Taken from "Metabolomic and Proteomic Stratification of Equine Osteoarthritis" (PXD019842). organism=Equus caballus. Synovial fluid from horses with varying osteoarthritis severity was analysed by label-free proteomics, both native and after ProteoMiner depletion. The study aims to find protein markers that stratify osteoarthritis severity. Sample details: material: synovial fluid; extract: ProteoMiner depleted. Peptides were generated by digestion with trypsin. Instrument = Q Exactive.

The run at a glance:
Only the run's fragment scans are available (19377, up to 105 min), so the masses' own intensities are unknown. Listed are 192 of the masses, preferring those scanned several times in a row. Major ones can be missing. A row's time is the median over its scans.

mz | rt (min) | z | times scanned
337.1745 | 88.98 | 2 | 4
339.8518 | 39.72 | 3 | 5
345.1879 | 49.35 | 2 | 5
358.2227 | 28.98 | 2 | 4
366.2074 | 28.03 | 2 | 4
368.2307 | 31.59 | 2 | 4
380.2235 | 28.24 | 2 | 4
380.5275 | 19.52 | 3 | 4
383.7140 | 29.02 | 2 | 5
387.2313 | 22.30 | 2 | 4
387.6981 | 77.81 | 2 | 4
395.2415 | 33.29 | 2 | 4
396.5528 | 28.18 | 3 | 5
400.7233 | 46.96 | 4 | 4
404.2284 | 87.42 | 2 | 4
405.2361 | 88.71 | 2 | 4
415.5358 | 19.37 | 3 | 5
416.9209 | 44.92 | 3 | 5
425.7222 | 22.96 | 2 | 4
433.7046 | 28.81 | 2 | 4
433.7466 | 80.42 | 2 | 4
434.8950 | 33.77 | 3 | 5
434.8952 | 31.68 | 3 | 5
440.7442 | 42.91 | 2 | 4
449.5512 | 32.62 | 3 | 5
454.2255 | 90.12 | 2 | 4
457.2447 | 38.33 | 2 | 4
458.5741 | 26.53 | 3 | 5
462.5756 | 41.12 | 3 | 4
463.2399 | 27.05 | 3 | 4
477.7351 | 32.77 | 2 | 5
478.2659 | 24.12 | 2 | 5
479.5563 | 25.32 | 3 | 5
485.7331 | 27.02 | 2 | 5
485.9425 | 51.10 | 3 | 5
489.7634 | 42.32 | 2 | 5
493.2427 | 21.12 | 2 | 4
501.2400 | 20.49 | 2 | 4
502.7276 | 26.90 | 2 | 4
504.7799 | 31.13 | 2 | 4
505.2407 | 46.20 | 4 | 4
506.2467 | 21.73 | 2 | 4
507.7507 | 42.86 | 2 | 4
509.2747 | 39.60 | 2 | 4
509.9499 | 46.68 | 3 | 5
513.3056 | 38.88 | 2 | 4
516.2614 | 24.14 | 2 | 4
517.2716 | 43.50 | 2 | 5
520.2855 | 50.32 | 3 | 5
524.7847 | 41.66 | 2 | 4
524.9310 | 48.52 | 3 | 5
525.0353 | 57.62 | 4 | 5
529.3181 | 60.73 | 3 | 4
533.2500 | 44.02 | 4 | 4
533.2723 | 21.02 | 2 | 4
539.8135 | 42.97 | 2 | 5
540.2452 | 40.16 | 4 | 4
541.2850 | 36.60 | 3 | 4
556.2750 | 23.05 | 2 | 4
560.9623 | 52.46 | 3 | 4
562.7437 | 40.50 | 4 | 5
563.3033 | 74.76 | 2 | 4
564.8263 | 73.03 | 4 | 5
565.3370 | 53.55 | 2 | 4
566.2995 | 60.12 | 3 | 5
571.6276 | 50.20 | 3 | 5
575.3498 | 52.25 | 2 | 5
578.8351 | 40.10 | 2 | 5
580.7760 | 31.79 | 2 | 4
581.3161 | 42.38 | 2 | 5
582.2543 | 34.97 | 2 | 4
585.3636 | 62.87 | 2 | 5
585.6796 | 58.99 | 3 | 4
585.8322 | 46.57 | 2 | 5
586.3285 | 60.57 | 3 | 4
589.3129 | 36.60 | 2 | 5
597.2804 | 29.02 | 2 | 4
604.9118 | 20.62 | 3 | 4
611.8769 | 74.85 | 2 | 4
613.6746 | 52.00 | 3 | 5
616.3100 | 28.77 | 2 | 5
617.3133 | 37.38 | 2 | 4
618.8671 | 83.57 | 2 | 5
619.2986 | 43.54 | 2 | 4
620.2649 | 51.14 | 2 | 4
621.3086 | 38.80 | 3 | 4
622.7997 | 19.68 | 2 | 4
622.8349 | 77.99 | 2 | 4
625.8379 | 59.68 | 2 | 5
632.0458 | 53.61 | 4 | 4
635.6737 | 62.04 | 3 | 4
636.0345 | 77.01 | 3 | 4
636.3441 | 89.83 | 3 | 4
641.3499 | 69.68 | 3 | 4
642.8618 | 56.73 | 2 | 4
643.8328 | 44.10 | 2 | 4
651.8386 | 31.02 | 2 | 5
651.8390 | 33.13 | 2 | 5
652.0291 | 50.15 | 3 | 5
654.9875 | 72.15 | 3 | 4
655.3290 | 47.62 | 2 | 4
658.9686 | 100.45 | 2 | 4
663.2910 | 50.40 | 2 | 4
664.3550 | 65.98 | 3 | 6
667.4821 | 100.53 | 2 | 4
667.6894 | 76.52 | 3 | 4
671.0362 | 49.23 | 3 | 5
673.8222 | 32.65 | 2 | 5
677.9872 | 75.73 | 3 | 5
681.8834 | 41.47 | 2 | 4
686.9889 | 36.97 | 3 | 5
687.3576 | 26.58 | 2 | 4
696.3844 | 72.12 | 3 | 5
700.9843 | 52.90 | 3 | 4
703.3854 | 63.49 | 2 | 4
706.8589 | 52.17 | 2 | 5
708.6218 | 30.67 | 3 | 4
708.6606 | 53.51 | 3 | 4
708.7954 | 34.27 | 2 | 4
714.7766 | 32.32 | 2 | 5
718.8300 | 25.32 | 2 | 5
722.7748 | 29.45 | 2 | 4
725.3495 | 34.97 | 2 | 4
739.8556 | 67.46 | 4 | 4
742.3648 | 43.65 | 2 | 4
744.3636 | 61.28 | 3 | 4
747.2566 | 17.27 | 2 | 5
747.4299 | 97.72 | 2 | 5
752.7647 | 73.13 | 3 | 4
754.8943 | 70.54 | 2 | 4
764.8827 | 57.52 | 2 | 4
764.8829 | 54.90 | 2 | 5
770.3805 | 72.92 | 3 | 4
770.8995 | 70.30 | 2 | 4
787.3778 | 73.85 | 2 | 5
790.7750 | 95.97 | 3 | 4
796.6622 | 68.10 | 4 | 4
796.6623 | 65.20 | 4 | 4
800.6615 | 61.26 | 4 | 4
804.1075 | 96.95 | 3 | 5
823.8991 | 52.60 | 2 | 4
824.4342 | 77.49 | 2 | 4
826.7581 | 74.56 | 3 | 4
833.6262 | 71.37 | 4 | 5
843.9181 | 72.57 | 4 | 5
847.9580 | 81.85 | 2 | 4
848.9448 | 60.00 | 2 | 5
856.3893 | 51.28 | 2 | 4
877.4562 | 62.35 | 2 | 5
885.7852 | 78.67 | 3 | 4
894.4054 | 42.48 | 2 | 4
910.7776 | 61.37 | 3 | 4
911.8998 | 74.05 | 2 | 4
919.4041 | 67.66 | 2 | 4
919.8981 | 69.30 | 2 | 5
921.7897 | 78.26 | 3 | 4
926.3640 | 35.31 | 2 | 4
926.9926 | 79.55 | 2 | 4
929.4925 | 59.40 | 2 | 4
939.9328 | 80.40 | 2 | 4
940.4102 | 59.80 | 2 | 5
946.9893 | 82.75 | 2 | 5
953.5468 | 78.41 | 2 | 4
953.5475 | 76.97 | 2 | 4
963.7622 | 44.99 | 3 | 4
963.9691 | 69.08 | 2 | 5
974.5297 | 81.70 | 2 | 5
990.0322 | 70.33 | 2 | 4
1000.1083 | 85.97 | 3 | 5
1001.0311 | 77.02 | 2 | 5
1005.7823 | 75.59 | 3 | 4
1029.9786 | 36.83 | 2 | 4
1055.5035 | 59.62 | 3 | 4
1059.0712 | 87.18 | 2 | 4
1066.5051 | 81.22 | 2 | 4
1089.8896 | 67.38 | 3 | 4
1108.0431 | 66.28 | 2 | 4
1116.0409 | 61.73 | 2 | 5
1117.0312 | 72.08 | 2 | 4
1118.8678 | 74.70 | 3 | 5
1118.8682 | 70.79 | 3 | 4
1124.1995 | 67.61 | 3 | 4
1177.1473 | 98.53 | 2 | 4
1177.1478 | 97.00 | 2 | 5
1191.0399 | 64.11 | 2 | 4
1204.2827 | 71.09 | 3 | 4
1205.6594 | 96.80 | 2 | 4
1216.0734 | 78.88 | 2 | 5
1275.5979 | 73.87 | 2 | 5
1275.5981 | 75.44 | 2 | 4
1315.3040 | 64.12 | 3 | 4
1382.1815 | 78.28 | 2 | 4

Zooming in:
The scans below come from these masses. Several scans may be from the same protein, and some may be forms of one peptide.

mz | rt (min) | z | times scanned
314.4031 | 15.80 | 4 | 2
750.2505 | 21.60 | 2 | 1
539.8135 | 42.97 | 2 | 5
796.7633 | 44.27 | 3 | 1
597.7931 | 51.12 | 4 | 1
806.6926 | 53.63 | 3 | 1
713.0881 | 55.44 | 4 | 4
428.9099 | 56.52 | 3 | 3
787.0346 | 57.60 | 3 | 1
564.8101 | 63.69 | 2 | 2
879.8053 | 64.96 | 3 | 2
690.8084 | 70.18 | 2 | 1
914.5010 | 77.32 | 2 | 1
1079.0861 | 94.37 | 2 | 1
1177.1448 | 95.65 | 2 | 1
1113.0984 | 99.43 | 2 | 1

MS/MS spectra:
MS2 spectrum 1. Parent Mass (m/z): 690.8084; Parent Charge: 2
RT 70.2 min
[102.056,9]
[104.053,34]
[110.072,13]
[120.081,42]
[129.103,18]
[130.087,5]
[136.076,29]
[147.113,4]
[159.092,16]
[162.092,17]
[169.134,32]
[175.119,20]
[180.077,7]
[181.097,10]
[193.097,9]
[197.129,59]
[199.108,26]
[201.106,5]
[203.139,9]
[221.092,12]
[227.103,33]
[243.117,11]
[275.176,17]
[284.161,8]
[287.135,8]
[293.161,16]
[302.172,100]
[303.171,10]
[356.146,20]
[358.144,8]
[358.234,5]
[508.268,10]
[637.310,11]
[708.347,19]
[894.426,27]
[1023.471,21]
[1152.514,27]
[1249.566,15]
First choice: MPEEWAEWFR
Assignment confidence: 0.99
Source protein: Heat shock protein beta-1 (HSPB1, A0A3Q2GTN6)
Fragment assignments:
ion	m/z
immonium E	102.06
immonium M	104.05
immonium F	120.08
immonium W	159.09
y1	175.12
a2	201.11
internal-PEE	356.15
b3	358.14
y3	508.27
y4	637.31
y5	708.35
y6	894.43
y7	1023.47
y8	1152.51
y9	1249.57

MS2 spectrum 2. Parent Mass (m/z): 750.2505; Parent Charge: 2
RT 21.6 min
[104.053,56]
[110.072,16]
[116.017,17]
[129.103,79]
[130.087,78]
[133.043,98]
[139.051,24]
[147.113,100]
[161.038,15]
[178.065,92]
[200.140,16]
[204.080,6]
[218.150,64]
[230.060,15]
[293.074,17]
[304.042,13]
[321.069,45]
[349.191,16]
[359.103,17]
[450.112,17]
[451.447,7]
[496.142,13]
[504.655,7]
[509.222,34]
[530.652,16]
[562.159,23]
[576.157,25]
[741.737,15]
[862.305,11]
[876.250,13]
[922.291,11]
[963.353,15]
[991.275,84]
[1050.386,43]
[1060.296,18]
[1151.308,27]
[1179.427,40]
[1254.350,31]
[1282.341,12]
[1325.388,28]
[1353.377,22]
First choice: C(+57.02)C(+57.02)ESTSEDC(+57.02)MAK + a sodium ion in place of a proton (+21.982 Da) (site open)
Assignment confidence: 0.90
Source protein: Vitamin D-binding protein (GC, F6T0P6)
Fragment assignments:
ion	m/z
immonium M	104.05
y1-H2O	129.10
y1-NH3	130.09
a1	133.04
y1	147.11
y2-H2O	200.14
y2	218.15
a2	293.07
b2	321.07
y3	349.19
b3	450.11
y4	509.22
precursor-NH3(2+)	741.74
y7	862.31
b7	876.25
y8	963.35
b8	991.28
y9	1050.39
b9	1151.31
y10	1179.43
a10	1254.35
b10	1282.34
a11	1325.39
b11	1353.38

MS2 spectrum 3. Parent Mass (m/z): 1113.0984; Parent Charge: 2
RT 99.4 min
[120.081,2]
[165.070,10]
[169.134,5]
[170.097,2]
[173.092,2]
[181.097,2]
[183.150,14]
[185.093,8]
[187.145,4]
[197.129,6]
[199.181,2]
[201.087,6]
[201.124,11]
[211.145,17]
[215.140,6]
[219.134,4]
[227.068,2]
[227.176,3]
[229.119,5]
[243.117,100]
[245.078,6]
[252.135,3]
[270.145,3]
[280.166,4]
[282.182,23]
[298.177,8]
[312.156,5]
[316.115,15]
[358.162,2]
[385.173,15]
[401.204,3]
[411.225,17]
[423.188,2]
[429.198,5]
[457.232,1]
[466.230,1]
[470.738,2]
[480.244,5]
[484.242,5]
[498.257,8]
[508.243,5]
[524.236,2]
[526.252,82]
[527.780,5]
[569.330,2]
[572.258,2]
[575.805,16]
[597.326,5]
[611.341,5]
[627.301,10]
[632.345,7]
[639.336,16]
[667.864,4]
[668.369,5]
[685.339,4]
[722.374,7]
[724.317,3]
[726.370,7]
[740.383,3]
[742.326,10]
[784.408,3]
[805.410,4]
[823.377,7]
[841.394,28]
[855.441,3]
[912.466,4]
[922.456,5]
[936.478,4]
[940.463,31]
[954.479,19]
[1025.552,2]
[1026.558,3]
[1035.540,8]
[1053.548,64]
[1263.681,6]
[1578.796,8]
First choice: VPTADLEDVLPLAEDITTILS
Assignment confidence: 0.99
Source protein: Vitamin D-binding protein (GC, F6T0P6)
Fragment assignments:
ion	m/z
a2	169.13
b2	197.13
y2-H2O	201.12
y2	219.13
internal-PTA-H2O	252.14
internal-PTA	270.15
b3-H2O	280.17
internal-PLA	282.18
b3	298.18
internal-AED	316.12
internal-DLE	358.16
internal-PTAD	385.17
internal-TADL	401.20
internal-PLAE	411.23
internal-ADLE	429.20
internal-LEDV	457.23
b5-H2O	466.23
b5	484.24
internal-PTADL	498.26
internal-PLAED	526.25
a6	569.33
b6	597.33
internal-PTADLE	627.30
internal-PLAEDI	639.34
b7	726.37
b8-H2O	823.38
b8	841.39
a9	912.47
b9-H2O	922.46
b9	940.46
a10	1025.55
a10 13C	1026.56
b10-H2O	1035.54
b10	1053.55
b12	1263.68
b15	1578.80

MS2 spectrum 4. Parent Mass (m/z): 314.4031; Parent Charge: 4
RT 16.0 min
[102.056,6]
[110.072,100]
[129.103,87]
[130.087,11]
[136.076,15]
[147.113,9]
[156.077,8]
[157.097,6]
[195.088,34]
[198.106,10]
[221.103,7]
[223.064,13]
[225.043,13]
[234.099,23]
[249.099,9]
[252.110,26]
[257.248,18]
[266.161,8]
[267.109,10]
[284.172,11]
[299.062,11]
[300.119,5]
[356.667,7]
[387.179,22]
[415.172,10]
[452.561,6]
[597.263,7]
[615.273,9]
First choice: HGGYKPSDEHK
Assignment confidence: 0.99
Source protein: Creatine kinase B-type (CKB, A0A9L0S9S1)
Fragment assignments:
ion	m/z
immonium E	102.06
immonium H	110.07
y1-H2O	129.10
y1-NH3	130.09
immonium Y	136.08
y1	147.11
b2	195.09
y3-H2O(2+)	198.11
b3-H2O	234.10
internal-EH-H2O	249.10
b3	252.11
y2-H2O	266.16
internal-EH	267.11
y2	284.17
internal-PSD	300.12
y6(2+)	356.67
a4	387.18
b4	415.17
y5-H2O	597.26
y5	615.27

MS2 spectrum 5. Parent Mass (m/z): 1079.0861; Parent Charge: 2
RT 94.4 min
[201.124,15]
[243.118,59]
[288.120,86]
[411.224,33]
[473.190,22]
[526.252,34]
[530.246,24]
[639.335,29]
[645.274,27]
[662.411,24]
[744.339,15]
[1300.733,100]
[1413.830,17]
First choice: TADLEDVLPLAEDITTILSK
Assignment confidence: 0.90
Source protein: Vitamin D-binding protein (GC, F6T0P6)
Fragment assignments:
ion	m/z
internal-LS	201.12
b3	288.12
internal-PLAE	411.22
internal-DLED	473.19
internal-PLAED	526.25
b5	530.25
internal-PLAEDI	639.34
b6	645.27
y6	662.41
b7	744.34
y12	1300.73
y13	1413.83

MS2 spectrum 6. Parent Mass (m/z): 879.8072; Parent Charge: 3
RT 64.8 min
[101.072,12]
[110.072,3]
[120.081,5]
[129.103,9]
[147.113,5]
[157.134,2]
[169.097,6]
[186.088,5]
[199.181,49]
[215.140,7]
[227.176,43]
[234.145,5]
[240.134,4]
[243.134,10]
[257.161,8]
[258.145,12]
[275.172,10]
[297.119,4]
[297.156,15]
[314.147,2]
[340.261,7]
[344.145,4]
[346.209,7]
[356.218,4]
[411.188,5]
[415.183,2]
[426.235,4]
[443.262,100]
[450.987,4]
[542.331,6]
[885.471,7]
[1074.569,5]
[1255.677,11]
First choice: LLIEMEQRLEQGQAIDDLVPAQK
Assignment confidence: 0.90
Source protein: Creatine kinase B-type (CKB, A0A9L0S9S1)
Fragment assignments:
ion	m/z
immonium Q	101.07
y1-H2O	129.10
y1	147.11
internal-PA	169.10
internal-QG	186.09
a2	199.18
internal-IE-CO	215.14
b2	227.18
internal-IE	243.13
y2-H2O	257.16
y2-NH3	258.15
y2	275.17
internal-PAQ	297.16
internal-QGQ	314.15
b3	340.26
internal-IDD	344.15
y3	346.21
internal-LIE	356.22
internal-AIDD	415.18
y4-NH3	426.24
y4	443.26
y5	542.33
y8	885.47
b10	1255.68

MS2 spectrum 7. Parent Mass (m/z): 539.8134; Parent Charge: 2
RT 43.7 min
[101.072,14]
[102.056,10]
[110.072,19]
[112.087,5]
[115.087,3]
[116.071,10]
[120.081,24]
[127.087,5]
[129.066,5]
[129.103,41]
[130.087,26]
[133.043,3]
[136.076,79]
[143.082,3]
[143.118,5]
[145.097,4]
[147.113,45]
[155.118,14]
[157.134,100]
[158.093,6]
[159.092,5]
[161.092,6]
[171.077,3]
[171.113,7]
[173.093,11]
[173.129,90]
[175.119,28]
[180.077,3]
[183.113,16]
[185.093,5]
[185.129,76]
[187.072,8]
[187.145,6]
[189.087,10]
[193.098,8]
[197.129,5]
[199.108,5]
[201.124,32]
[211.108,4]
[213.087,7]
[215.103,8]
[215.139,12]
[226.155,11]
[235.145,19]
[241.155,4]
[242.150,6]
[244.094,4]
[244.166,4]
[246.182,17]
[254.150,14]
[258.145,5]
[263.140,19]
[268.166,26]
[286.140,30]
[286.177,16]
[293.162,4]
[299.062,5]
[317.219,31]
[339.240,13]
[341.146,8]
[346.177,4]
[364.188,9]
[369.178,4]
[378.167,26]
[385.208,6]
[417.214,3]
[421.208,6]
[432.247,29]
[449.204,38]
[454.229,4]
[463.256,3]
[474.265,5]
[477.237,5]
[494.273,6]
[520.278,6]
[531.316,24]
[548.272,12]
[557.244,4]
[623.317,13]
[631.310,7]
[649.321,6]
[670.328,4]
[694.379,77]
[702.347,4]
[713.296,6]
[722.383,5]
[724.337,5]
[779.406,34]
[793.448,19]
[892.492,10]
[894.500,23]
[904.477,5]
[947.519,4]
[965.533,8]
First choice: none found

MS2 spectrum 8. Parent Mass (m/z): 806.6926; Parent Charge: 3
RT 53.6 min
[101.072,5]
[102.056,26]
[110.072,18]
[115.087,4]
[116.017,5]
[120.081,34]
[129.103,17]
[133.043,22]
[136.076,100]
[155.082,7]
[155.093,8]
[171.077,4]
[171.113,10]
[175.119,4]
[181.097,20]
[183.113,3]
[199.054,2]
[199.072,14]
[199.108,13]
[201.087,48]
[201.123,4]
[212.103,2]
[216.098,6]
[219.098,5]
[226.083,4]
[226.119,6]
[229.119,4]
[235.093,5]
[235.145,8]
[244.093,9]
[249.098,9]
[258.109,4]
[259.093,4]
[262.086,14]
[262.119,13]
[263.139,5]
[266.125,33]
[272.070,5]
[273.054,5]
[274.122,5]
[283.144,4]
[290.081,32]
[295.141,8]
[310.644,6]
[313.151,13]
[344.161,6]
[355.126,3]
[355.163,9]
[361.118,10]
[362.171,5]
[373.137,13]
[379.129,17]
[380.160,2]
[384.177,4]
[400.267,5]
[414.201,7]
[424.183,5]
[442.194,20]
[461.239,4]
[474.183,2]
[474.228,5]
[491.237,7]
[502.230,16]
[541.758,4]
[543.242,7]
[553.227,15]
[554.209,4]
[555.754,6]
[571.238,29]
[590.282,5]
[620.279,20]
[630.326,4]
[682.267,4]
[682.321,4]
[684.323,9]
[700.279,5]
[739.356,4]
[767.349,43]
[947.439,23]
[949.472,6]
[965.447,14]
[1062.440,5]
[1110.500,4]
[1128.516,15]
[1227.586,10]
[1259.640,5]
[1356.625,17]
First choice: HQPQEFPTYVEPTNEEIC(+57.02)EA
Assignment confidence: 0.99
Source protein: Vitamin D-binding protein (GC, F6T0P6)
Fragment assignments:
ion	m/z
immonium Q	101.07
immonium E	102.06
immonium H	110.07
immonium F	120.08
immonium C(cam)	133.04
immonium Y	136.08
internal-PT-CO	171.11
internal-PT-H2O	181.10
internal-PT	199.11
y2-H2O	201.09
internal-VE-CO	201.12
internal-TN	216.10
y2	219.10
internal-NE-H2O	226.08
internal-QP	226.12
internal-VE	229.12
internal-YV-CO	235.15
internal-NE	244.09
b2-NH3	249.10
internal-QE	258.11
internal-EE	259.09
internal-C(+57.02)E-CO	262.09
internal-YV	263.14
b2	266.13
internal-C(+57.02)E-H2O	272.07
internal-IC(+57.02)	274.12
internal-C(+57.02)E	290.08
internal-PTN-H2O	295.14
b5(2+)	310.64
internal-PTN	313.15
internal-PTY-H2O	344.16
internal-NEE-H2O	355.13
internal-PQE	355.16
y3-H2O	361.12
internal-PTY	362.17
internal-NEE	373.14
y3	379.13
b6(2+)	384.18
internal-EPTN	442.19
internal-PTYV	461.24
internal-TNEE	474.18
b8-H2O(2+)	474.23
b4	491.24
internal-PQEF	502.23
b9-H2O(2+)	555.75
internal-PTNEE	571.24
internal-PTYVE	590.28
b5	620.28
internal-PTNEEI	684.32
a6	739.36
b6	767.35
b8-H2O	947.44
b8	965.45
y9	1062.44
b9-H2O	1110.50
b9	1128.52
b10	1227.59
b11	1356.63

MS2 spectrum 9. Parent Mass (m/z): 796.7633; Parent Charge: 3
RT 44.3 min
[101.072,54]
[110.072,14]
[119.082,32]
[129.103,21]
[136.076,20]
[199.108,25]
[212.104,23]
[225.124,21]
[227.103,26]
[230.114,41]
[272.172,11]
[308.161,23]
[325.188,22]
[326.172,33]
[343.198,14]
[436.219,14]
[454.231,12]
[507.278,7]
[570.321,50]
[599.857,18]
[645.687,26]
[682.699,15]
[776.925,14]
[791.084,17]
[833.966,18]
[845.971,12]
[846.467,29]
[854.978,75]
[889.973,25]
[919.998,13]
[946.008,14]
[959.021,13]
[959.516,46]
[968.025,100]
First choice: (-17.03)-QLTQPEPTLVREPTQATSRPR
Assignment confidence: 0.90
Source protein: Drebrin-like protein (DBNL, A0A5F5PJ10)
Fragment assignments:
ion	m/z
immonium Q	101.07
internal-PT	199.11
internal-TQ-H2O	212.10
b2	225.12
internal-PE	227.10
internal-TQ	230.11
y2	272.17
b3-H2O	308.16
internal-LTQ-H2O	325.19
b3	326.17
internal-LTQ	343.20
b4-H2O	436.22
b4	454.23
y9(2+)	507.28
precursor-NH3(3+)	791.08
y15-H2O(2+)	845.97
y15-NH3(2+)	846.47
y15(2+)	854.98
y17-H2O(2+)	959.02
y17-NH3(2+)	959.52
y17(2+)	968.03

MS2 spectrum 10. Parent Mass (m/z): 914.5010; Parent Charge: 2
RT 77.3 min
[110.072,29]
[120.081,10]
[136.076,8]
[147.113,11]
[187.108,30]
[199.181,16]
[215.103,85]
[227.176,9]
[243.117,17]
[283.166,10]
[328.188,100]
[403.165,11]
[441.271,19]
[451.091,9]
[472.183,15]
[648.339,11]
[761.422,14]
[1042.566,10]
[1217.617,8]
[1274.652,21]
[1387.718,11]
First choice: DVLILGGGDGGILC(+57.02)EIVK
Assignment confidence: 0.90
Source protein: Spermine synthase (SMS, A0A9L0R8D9)
Fragment assignments:
ion	m/z
y1	147.11
a2	187.11
internal-LI-CO	199.18
b2	215.10
internal-LI	227.18
b3	328.19
internal-LC(+57.02)E	403.17
b4	441.27
y5	648.34
y6	761.42
y12	1217.62
y13	1274.65
y14	1387.72

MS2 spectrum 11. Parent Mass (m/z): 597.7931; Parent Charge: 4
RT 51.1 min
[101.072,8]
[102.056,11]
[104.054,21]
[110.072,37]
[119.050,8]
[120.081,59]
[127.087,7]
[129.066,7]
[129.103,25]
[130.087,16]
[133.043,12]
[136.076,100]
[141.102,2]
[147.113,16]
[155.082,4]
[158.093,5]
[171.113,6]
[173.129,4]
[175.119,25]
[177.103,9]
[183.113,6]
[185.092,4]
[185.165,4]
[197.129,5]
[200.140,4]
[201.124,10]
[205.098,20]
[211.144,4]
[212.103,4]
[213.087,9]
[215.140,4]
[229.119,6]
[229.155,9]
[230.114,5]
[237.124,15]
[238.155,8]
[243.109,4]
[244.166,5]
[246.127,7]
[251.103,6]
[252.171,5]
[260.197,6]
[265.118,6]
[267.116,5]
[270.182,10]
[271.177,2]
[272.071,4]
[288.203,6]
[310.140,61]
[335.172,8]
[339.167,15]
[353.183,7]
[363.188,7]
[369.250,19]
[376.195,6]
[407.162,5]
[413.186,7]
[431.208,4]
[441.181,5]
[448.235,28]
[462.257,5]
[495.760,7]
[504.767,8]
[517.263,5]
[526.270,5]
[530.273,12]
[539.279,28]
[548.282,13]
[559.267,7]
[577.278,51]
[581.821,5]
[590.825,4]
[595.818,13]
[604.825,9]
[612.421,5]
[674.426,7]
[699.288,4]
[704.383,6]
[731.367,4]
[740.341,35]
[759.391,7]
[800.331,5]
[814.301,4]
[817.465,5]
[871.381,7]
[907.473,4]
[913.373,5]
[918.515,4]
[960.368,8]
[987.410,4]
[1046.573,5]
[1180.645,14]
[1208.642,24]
First choice: LDGNRLTHTSLPPDMYEC(+57.02)LR
Assignment confidence: 0.99
Source protein: Lumican (LUM, A0A9L0T021)
Fragment assignments:
ion	m/z
immonium E	102.06
immonium M	104.05
immonium H	110.07
immonium C(cam)	133.04
immonium Y	136.08
y1-NH3	158.09
y1	175.12
internal-PD-CO	185.09
internal-LT-H2O	197.13
a2	201.12
internal-LP	211.14
internal-PD	213.09
internal-LT	215.14
b2	229.12
y2-NH3	271.18
y2	288.20
internal-PPD	310.14
y3-NH3	431.21
internal-PPDM	441.18
y3	448.24
b9-H2O(2+)	495.76
b9(2+)	504.77
b10-H2O(2+)	539.28
b10(2+)	548.28
y4-H2O	559.27
y4	577.28
b11-H2O(2+)	595.82
b11(2+)	604.83
y5	740.34
b14(2+)	759.39
y6	871.38
b8	907.47
a11	1180.65
b11	1208.64

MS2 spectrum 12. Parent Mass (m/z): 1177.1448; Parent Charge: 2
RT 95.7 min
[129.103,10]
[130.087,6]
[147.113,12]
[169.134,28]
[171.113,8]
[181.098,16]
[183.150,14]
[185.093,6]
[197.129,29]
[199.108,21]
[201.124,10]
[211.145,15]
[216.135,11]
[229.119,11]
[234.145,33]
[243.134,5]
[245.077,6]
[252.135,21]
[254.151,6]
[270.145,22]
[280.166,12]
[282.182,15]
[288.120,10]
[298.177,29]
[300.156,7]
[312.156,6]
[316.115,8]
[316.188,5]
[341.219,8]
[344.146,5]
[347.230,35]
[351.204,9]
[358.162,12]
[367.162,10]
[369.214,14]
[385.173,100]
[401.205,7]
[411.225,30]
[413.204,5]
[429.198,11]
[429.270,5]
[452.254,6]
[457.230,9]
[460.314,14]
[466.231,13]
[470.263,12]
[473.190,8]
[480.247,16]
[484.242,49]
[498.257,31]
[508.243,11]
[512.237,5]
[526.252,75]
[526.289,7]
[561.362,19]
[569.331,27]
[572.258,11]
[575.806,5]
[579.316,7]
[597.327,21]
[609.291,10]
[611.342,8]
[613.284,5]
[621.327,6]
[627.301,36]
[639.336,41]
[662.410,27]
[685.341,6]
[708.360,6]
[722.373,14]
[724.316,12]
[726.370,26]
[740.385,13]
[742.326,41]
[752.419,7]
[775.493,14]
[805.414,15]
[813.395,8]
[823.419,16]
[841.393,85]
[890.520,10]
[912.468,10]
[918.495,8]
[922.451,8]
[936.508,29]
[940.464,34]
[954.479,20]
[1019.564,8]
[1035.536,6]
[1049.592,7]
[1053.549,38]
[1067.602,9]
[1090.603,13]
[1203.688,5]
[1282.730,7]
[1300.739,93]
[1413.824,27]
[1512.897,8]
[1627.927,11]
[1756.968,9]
Against scan 3, the neutral mass is about 128.09 Da heavier. Shared peaks include scan 3's b2, b3, b5, b6, b7, b8, b9 and b10. Moved by the same mass: that scan's y2 to 347.23 (y3 here).
First choice: VPTADLEDVLPLAEDITTILSK
Assignment confidence: 0.99
Source protein: Vitamin D-binding protein (GC, F6T0P6)
Fragment assignments:
ion	m/z
y1-H2O	129.10
y1-NH3	130.09
y1	147.11
a2	169.13
internal-PT-CO	171.11
internal-PT-H2O	181.10
internal-LP-CO	183.15
b2	197.13
internal-PT	199.11
internal-LS	201.12
internal-LP	211.15
y2-H2O	216.14
internal-DL	229.12
y2	234.15
internal-LE	243.13
internal-ED	245.08
internal-PTA-H2O	252.14
internal-PTA	270.15
b3-H2O	280.17
internal-PLA	282.18
internal-TAD	288.12
b3	298.18
internal-ADL	300.16
internal-AED	316.12
internal-ITT	316.19
a4	341.22
internal-EDV	344.15
y3	347.23
b4-H2O	351.20
internal-DLE	358.16
b4	369.21
internal-PTAD	385.17
internal-TADL	401.21
internal-PLAE	411.23
internal-ADLE	429.20
internal-ITTI	429.27
internal-LEDV	457.23
y4	460.31
b5-H2O	466.23
internal-DLED	473.19
b5	484.24
internal-PTADL	498.26
internal-PLAED	526.25
y5	561.36
a6	569.33
b6-H2O	579.32
b6	597.33
internal-PTADLE	627.30
internal-PLAEDI	639.34
y6	662.41
b7-H2O	708.36
b7	726.37
y7	775.49
a8	813.40
b8	841.39
y8	890.52
a9	912.47
b9-H2O	922.45
b9	940.46
y9	1019.56
b10-H2O	1035.54
b10	1053.55
y10	1090.60
y11	1203.69
y12-H2O	1282.73
y12	1300.74
y13	1413.82
y14	1512.90
y15	1627.93
y16	1756.97

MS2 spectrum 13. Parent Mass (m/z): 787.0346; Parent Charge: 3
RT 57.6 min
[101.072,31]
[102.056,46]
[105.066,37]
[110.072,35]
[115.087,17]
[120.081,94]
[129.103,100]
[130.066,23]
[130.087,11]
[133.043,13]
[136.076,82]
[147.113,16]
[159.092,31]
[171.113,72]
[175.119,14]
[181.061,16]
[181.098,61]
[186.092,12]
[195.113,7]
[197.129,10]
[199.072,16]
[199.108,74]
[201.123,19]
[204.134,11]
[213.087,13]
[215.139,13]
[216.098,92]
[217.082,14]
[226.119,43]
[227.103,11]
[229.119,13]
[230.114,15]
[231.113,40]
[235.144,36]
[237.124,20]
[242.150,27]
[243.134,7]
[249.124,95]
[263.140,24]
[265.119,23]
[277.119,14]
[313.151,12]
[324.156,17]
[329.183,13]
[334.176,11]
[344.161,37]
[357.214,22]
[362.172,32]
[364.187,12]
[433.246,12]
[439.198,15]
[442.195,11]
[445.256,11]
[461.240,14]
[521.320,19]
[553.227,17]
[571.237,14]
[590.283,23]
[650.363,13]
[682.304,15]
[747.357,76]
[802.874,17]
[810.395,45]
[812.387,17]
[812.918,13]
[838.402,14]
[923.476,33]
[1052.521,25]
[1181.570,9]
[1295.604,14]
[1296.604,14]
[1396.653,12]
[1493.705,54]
First choice: EFPTYVEPTNEEIC(+57.02)EAFRK
Assignment confidence: 0.90
Source protein: Vitamin D-binding protein (GC, F6T0P6)
Fragment assignments:
ion	m/z
a1	102.06
immonium F	120.08
y1-H2O	129.10
y1-NH3	130.09
immonium C(cam)	133.04
immonium Y	136.08
y1	147.11
a2	249.12
b2	277.12
internal-PTN	313.15
internal-PTY-H2O	344.16
internal-PTY	362.17
internal-TYV	364.19
internal-EPTN	442.20
internal-PTYV	461.24
y4	521.32
internal-PTNEE	571.24
internal-PTYVE	590.28
y5	650.36
y12(2+)	747.36
y13-H2O(2+)	802.87
y6	810.40
y7	923.48
y8	1052.52
y9	1181.57
y10	1295.60
y10 13C	1296.60
y11	1396.65
y12	1493.71

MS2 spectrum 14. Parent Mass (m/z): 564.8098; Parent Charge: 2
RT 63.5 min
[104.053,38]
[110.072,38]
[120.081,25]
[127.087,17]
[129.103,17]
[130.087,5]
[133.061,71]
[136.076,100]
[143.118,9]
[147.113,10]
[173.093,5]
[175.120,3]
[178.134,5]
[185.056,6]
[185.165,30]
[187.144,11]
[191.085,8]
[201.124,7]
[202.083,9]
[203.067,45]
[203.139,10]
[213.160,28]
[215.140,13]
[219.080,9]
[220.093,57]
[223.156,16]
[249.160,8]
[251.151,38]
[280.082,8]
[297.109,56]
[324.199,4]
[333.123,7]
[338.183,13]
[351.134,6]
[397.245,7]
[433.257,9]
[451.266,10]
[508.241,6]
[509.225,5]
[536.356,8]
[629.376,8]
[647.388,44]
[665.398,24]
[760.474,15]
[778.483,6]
First choice: HLSLLTIMSN
Assignment confidence: 0.99
Source protein: Vitamin D-binding protein (GC, F6T0P6)
Fragment assignments:
ion	m/z
immonium M	104.05
immonium H	110.07
y1	133.06
internal-LT-CO	187.14
internal-MS-CO	191.09
internal-LS	201.12
y2-H2O	202.08
y2-NH3	203.07
internal-LT	215.14
internal-MS	219.08
y2	220.09
a2	223.16
b2	251.15
b6-H2O(2+)	324.20
y3-H2O	333.12
b3	338.18
y3	351.13
b4-H2O	433.26
b4	451.27
b6-H2O	647.39
b6	665.40
b7-H2O	760.47
b7	778.48

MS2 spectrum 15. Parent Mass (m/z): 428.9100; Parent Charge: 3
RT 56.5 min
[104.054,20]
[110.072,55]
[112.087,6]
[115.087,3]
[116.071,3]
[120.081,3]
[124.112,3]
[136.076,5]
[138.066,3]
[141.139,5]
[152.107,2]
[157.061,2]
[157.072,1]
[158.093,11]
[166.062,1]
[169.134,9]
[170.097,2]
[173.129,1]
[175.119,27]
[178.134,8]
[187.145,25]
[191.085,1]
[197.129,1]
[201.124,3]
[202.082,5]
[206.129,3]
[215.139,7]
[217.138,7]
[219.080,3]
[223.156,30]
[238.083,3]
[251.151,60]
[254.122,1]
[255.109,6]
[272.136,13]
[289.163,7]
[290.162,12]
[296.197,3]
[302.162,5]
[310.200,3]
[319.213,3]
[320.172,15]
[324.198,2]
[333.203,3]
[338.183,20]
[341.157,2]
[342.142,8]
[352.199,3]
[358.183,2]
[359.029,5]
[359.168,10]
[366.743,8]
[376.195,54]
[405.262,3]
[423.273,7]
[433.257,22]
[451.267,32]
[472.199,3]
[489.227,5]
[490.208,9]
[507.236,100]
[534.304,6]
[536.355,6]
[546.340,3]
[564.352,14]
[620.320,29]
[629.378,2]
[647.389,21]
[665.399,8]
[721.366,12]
Relative to scan 14, this peptide measures about 156.10 Da heavier. Recurring here: scan 14's b2, b3, b4 and b6. Moved by the same mass: that scan's y1 to 289.16 (y2 here), y2 to 376.20 (y3 here), y3 to 507.24 (y4 here).
First choice: HLSLLTIMSNR
Assignment confidence: 0.99
Source protein: Vitamin D-binding protein (GC, F6T0P6)
Fragment assignments:
ion	m/z
immonium M	104.05
immonium H	110.07
immonium R-NH3	112.09
y1-NH3	158.09
internal-LS-CO	173.13
y1	175.12
internal-LT-CO	187.15
internal-MS-CO	191.09
internal-LT-H2O	197.13
internal-LS	201.12
internal-SN	202.08
internal-LT	215.14
internal-MS	219.08
a2	223.16
b2	251.15
y4(2+)	254.12
y2-NH3	272.14
y2	289.16
b3-H2O	320.17
b6-H2O(2+)	324.20
b6(2+)	333.20
b3	338.18
y3-H2O	358.18
y3-NH3	359.17
y3	376.20
a4	423.27
b4-H2O	433.26
b4	451.27
y4-H2O	489.23
y4-NH3	490.21
y4	507.24
a5	536.36
b5-H2O	546.34
b5	564.35
y5	620.32
b6-H2O	647.39
b6	665.40
y6	721.37

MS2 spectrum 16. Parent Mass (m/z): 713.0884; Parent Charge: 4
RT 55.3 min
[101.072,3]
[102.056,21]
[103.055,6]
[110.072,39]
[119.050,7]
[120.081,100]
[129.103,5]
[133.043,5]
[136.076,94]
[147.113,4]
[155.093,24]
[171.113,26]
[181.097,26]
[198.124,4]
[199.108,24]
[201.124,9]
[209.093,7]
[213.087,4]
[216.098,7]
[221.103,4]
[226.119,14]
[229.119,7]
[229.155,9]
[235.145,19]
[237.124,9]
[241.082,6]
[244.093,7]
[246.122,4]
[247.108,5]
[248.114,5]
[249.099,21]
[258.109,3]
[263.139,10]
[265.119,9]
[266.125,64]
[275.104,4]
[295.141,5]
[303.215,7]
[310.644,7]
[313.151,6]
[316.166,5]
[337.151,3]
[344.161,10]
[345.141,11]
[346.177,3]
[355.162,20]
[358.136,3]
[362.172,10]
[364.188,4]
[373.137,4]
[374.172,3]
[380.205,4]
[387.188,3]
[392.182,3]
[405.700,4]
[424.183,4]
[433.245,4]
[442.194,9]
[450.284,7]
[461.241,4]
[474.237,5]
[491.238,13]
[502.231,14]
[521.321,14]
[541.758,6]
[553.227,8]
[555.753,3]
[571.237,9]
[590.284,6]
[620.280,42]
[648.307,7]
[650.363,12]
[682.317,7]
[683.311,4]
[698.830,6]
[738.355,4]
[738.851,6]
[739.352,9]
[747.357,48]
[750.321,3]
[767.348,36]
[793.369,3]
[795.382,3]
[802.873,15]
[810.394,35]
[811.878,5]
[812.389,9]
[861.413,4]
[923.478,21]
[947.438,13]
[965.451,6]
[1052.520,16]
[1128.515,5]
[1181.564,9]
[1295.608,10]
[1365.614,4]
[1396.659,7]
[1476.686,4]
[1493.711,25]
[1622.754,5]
Compared with scan 8, this peptide measures about 431.27 Da heavier. The peaks in common include that scan's b2, b4, b5, b5(2+), b6, b8 and b9. Moved by the same mass: scan 8's y2 to 650.36 (y5 here), y3 to 810.39 (y6 here), y9 to 1493.71 (y12 here).
First choice: HQPQEFPTYVEPTNEEIC(+57.02)EAFRK
Assignment confidence: 0.99
Source protein: Vitamin D-binding protein (GC, F6T0P6)
Fragment assignments:
ion	m/z
immonium Q	101.07
immonium E	102.06
immonium H	110.07
immonium F	120.08
y1-H2O	129.10
immonium C(cam)	133.04
immonium Y	136.08
y1	147.11
internal-PT-CO	171.11
internal-PT-H2O	181.10
internal-QP-CO	198.12
internal-PT	199.11
internal-VE-CO	201.12
internal-TN	216.10
internal-QP	226.12
internal-VE	229.12
internal-YV-CO	235.15
internal-TY-CO	237.12
internal-NE	244.09
b4(2+)	246.12
internal-TY-H2O	247.11
b2-H2O	248.11
b2-NH3	249.10
internal-QE	258.11
internal-YV	263.14
internal-TY	265.12
b2	266.13
internal-PTN-H2O	295.14
y2	303.22
b5(2+)	310.64
internal-PTN	313.15
internal-PQE-H2O	337.15
internal-PTY-H2O	344.16
internal-TNE	345.14
internal-FPT	346.18
internal-PQE	355.16
internal-PTY	362.17
internal-TYV	364.19
internal-NEE	373.14
internal-EFP	374.17
internal-YVE	392.18
y6(2+)	405.70
internal-EPTN	442.19
y3	450.28
internal-PTYV	461.24
b4	491.24
internal-PQEF	502.23
y4	521.32
b9-H2O(2+)	555.75
internal-PTNEE	571.24
internal-PTYVE	590.28
b5	620.28
y10(2+)	648.31
y5	650.36
y11(2+)	698.83
y12-H2O(2+)	738.36
y12-NH3(2+)	738.85
a6	739.35
y12(2+)	747.36
b6-NH3	750.32
b6	767.35
y6-NH3	793.37
y13-H2O(2+)	802.87
y6	810.39
y13(2+)	811.88
y14(2+)	861.41
y7	923.48
b8-H2O	947.44
b8	965.45
y8	1052.52
b9	1128.52
y9	1181.56
y10	1295.61
y11	1396.66
y12-NH3	1476.69
y12	1493.71
y13	1622.75

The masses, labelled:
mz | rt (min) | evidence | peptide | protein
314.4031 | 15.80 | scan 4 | HGGYKPSDEHK | CKB
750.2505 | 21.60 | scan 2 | C(+57.02)C(+57.02)ESTSEDC(+57.02)MAK + a sodium ion in place of a proton (+21.982 Da) (site open) | Vitamin D-binding protein (F6T0P6)
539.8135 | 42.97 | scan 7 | not assigned | -
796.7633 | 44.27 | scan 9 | (-17.03)-QLTQPEPTLVREPTQATSRPR | DBNL
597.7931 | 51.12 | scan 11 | LDGNRLTHTSLPPDMYEC(+57.02)LR | LUM
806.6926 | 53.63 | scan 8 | HQPQEFPTYVEPTNEEIC(+57.02)EA | Vitamin D-binding protein (F6T0P6)
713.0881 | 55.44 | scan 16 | HQPQEFPTYVEPTNEEIC(+57.02)EAFRK | Vitamin D-binding protein (F6T0P6)
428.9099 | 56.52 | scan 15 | HLSLLTIMSNR | Vitamin D-binding protein (F6T0P6)
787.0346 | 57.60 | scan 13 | EFPTYVEPTNEEIC(+57.02)EAFRK | Vitamin D-binding protein (F6T0P6)
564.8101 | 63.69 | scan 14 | HLSLLTIMSN | Vitamin D-binding protein (F6T0P6)
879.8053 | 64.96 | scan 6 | LLIEMEQRLEQGQAIDDLVPAQK | CKB
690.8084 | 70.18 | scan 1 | MPEEWAEWFR | HSPB1
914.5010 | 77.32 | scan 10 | DVLILGGGDGGILC(+57.02)EIVK | SMS
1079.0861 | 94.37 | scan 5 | TADLEDVLPLAEDITTILSK | Vitamin D-binding protein (F6T0P6)
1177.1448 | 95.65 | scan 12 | VPTADLEDVLPLAEDITTILSK | Vitamin D-binding protein (F6T0P6)
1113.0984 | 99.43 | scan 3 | VPTADLEDVLPLAEDITTILS | Vitamin D-binding protein (F6T0P6)

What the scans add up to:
- Scans 2, 3, 5, 8, 12, 13, 14, 15 and 16: 9 peptides of Vitamin D-binding protein (GC, F6T0P6). These scans cover residues 142-164, 222-232 and 257-290 of its 488 residues.
- Scans 4 and 6: 2 peptides of Creatine kinase B-type (CKB, A0A9L0S9S1). These scans cover residues 179-189 and 441-463 of its 463 residues.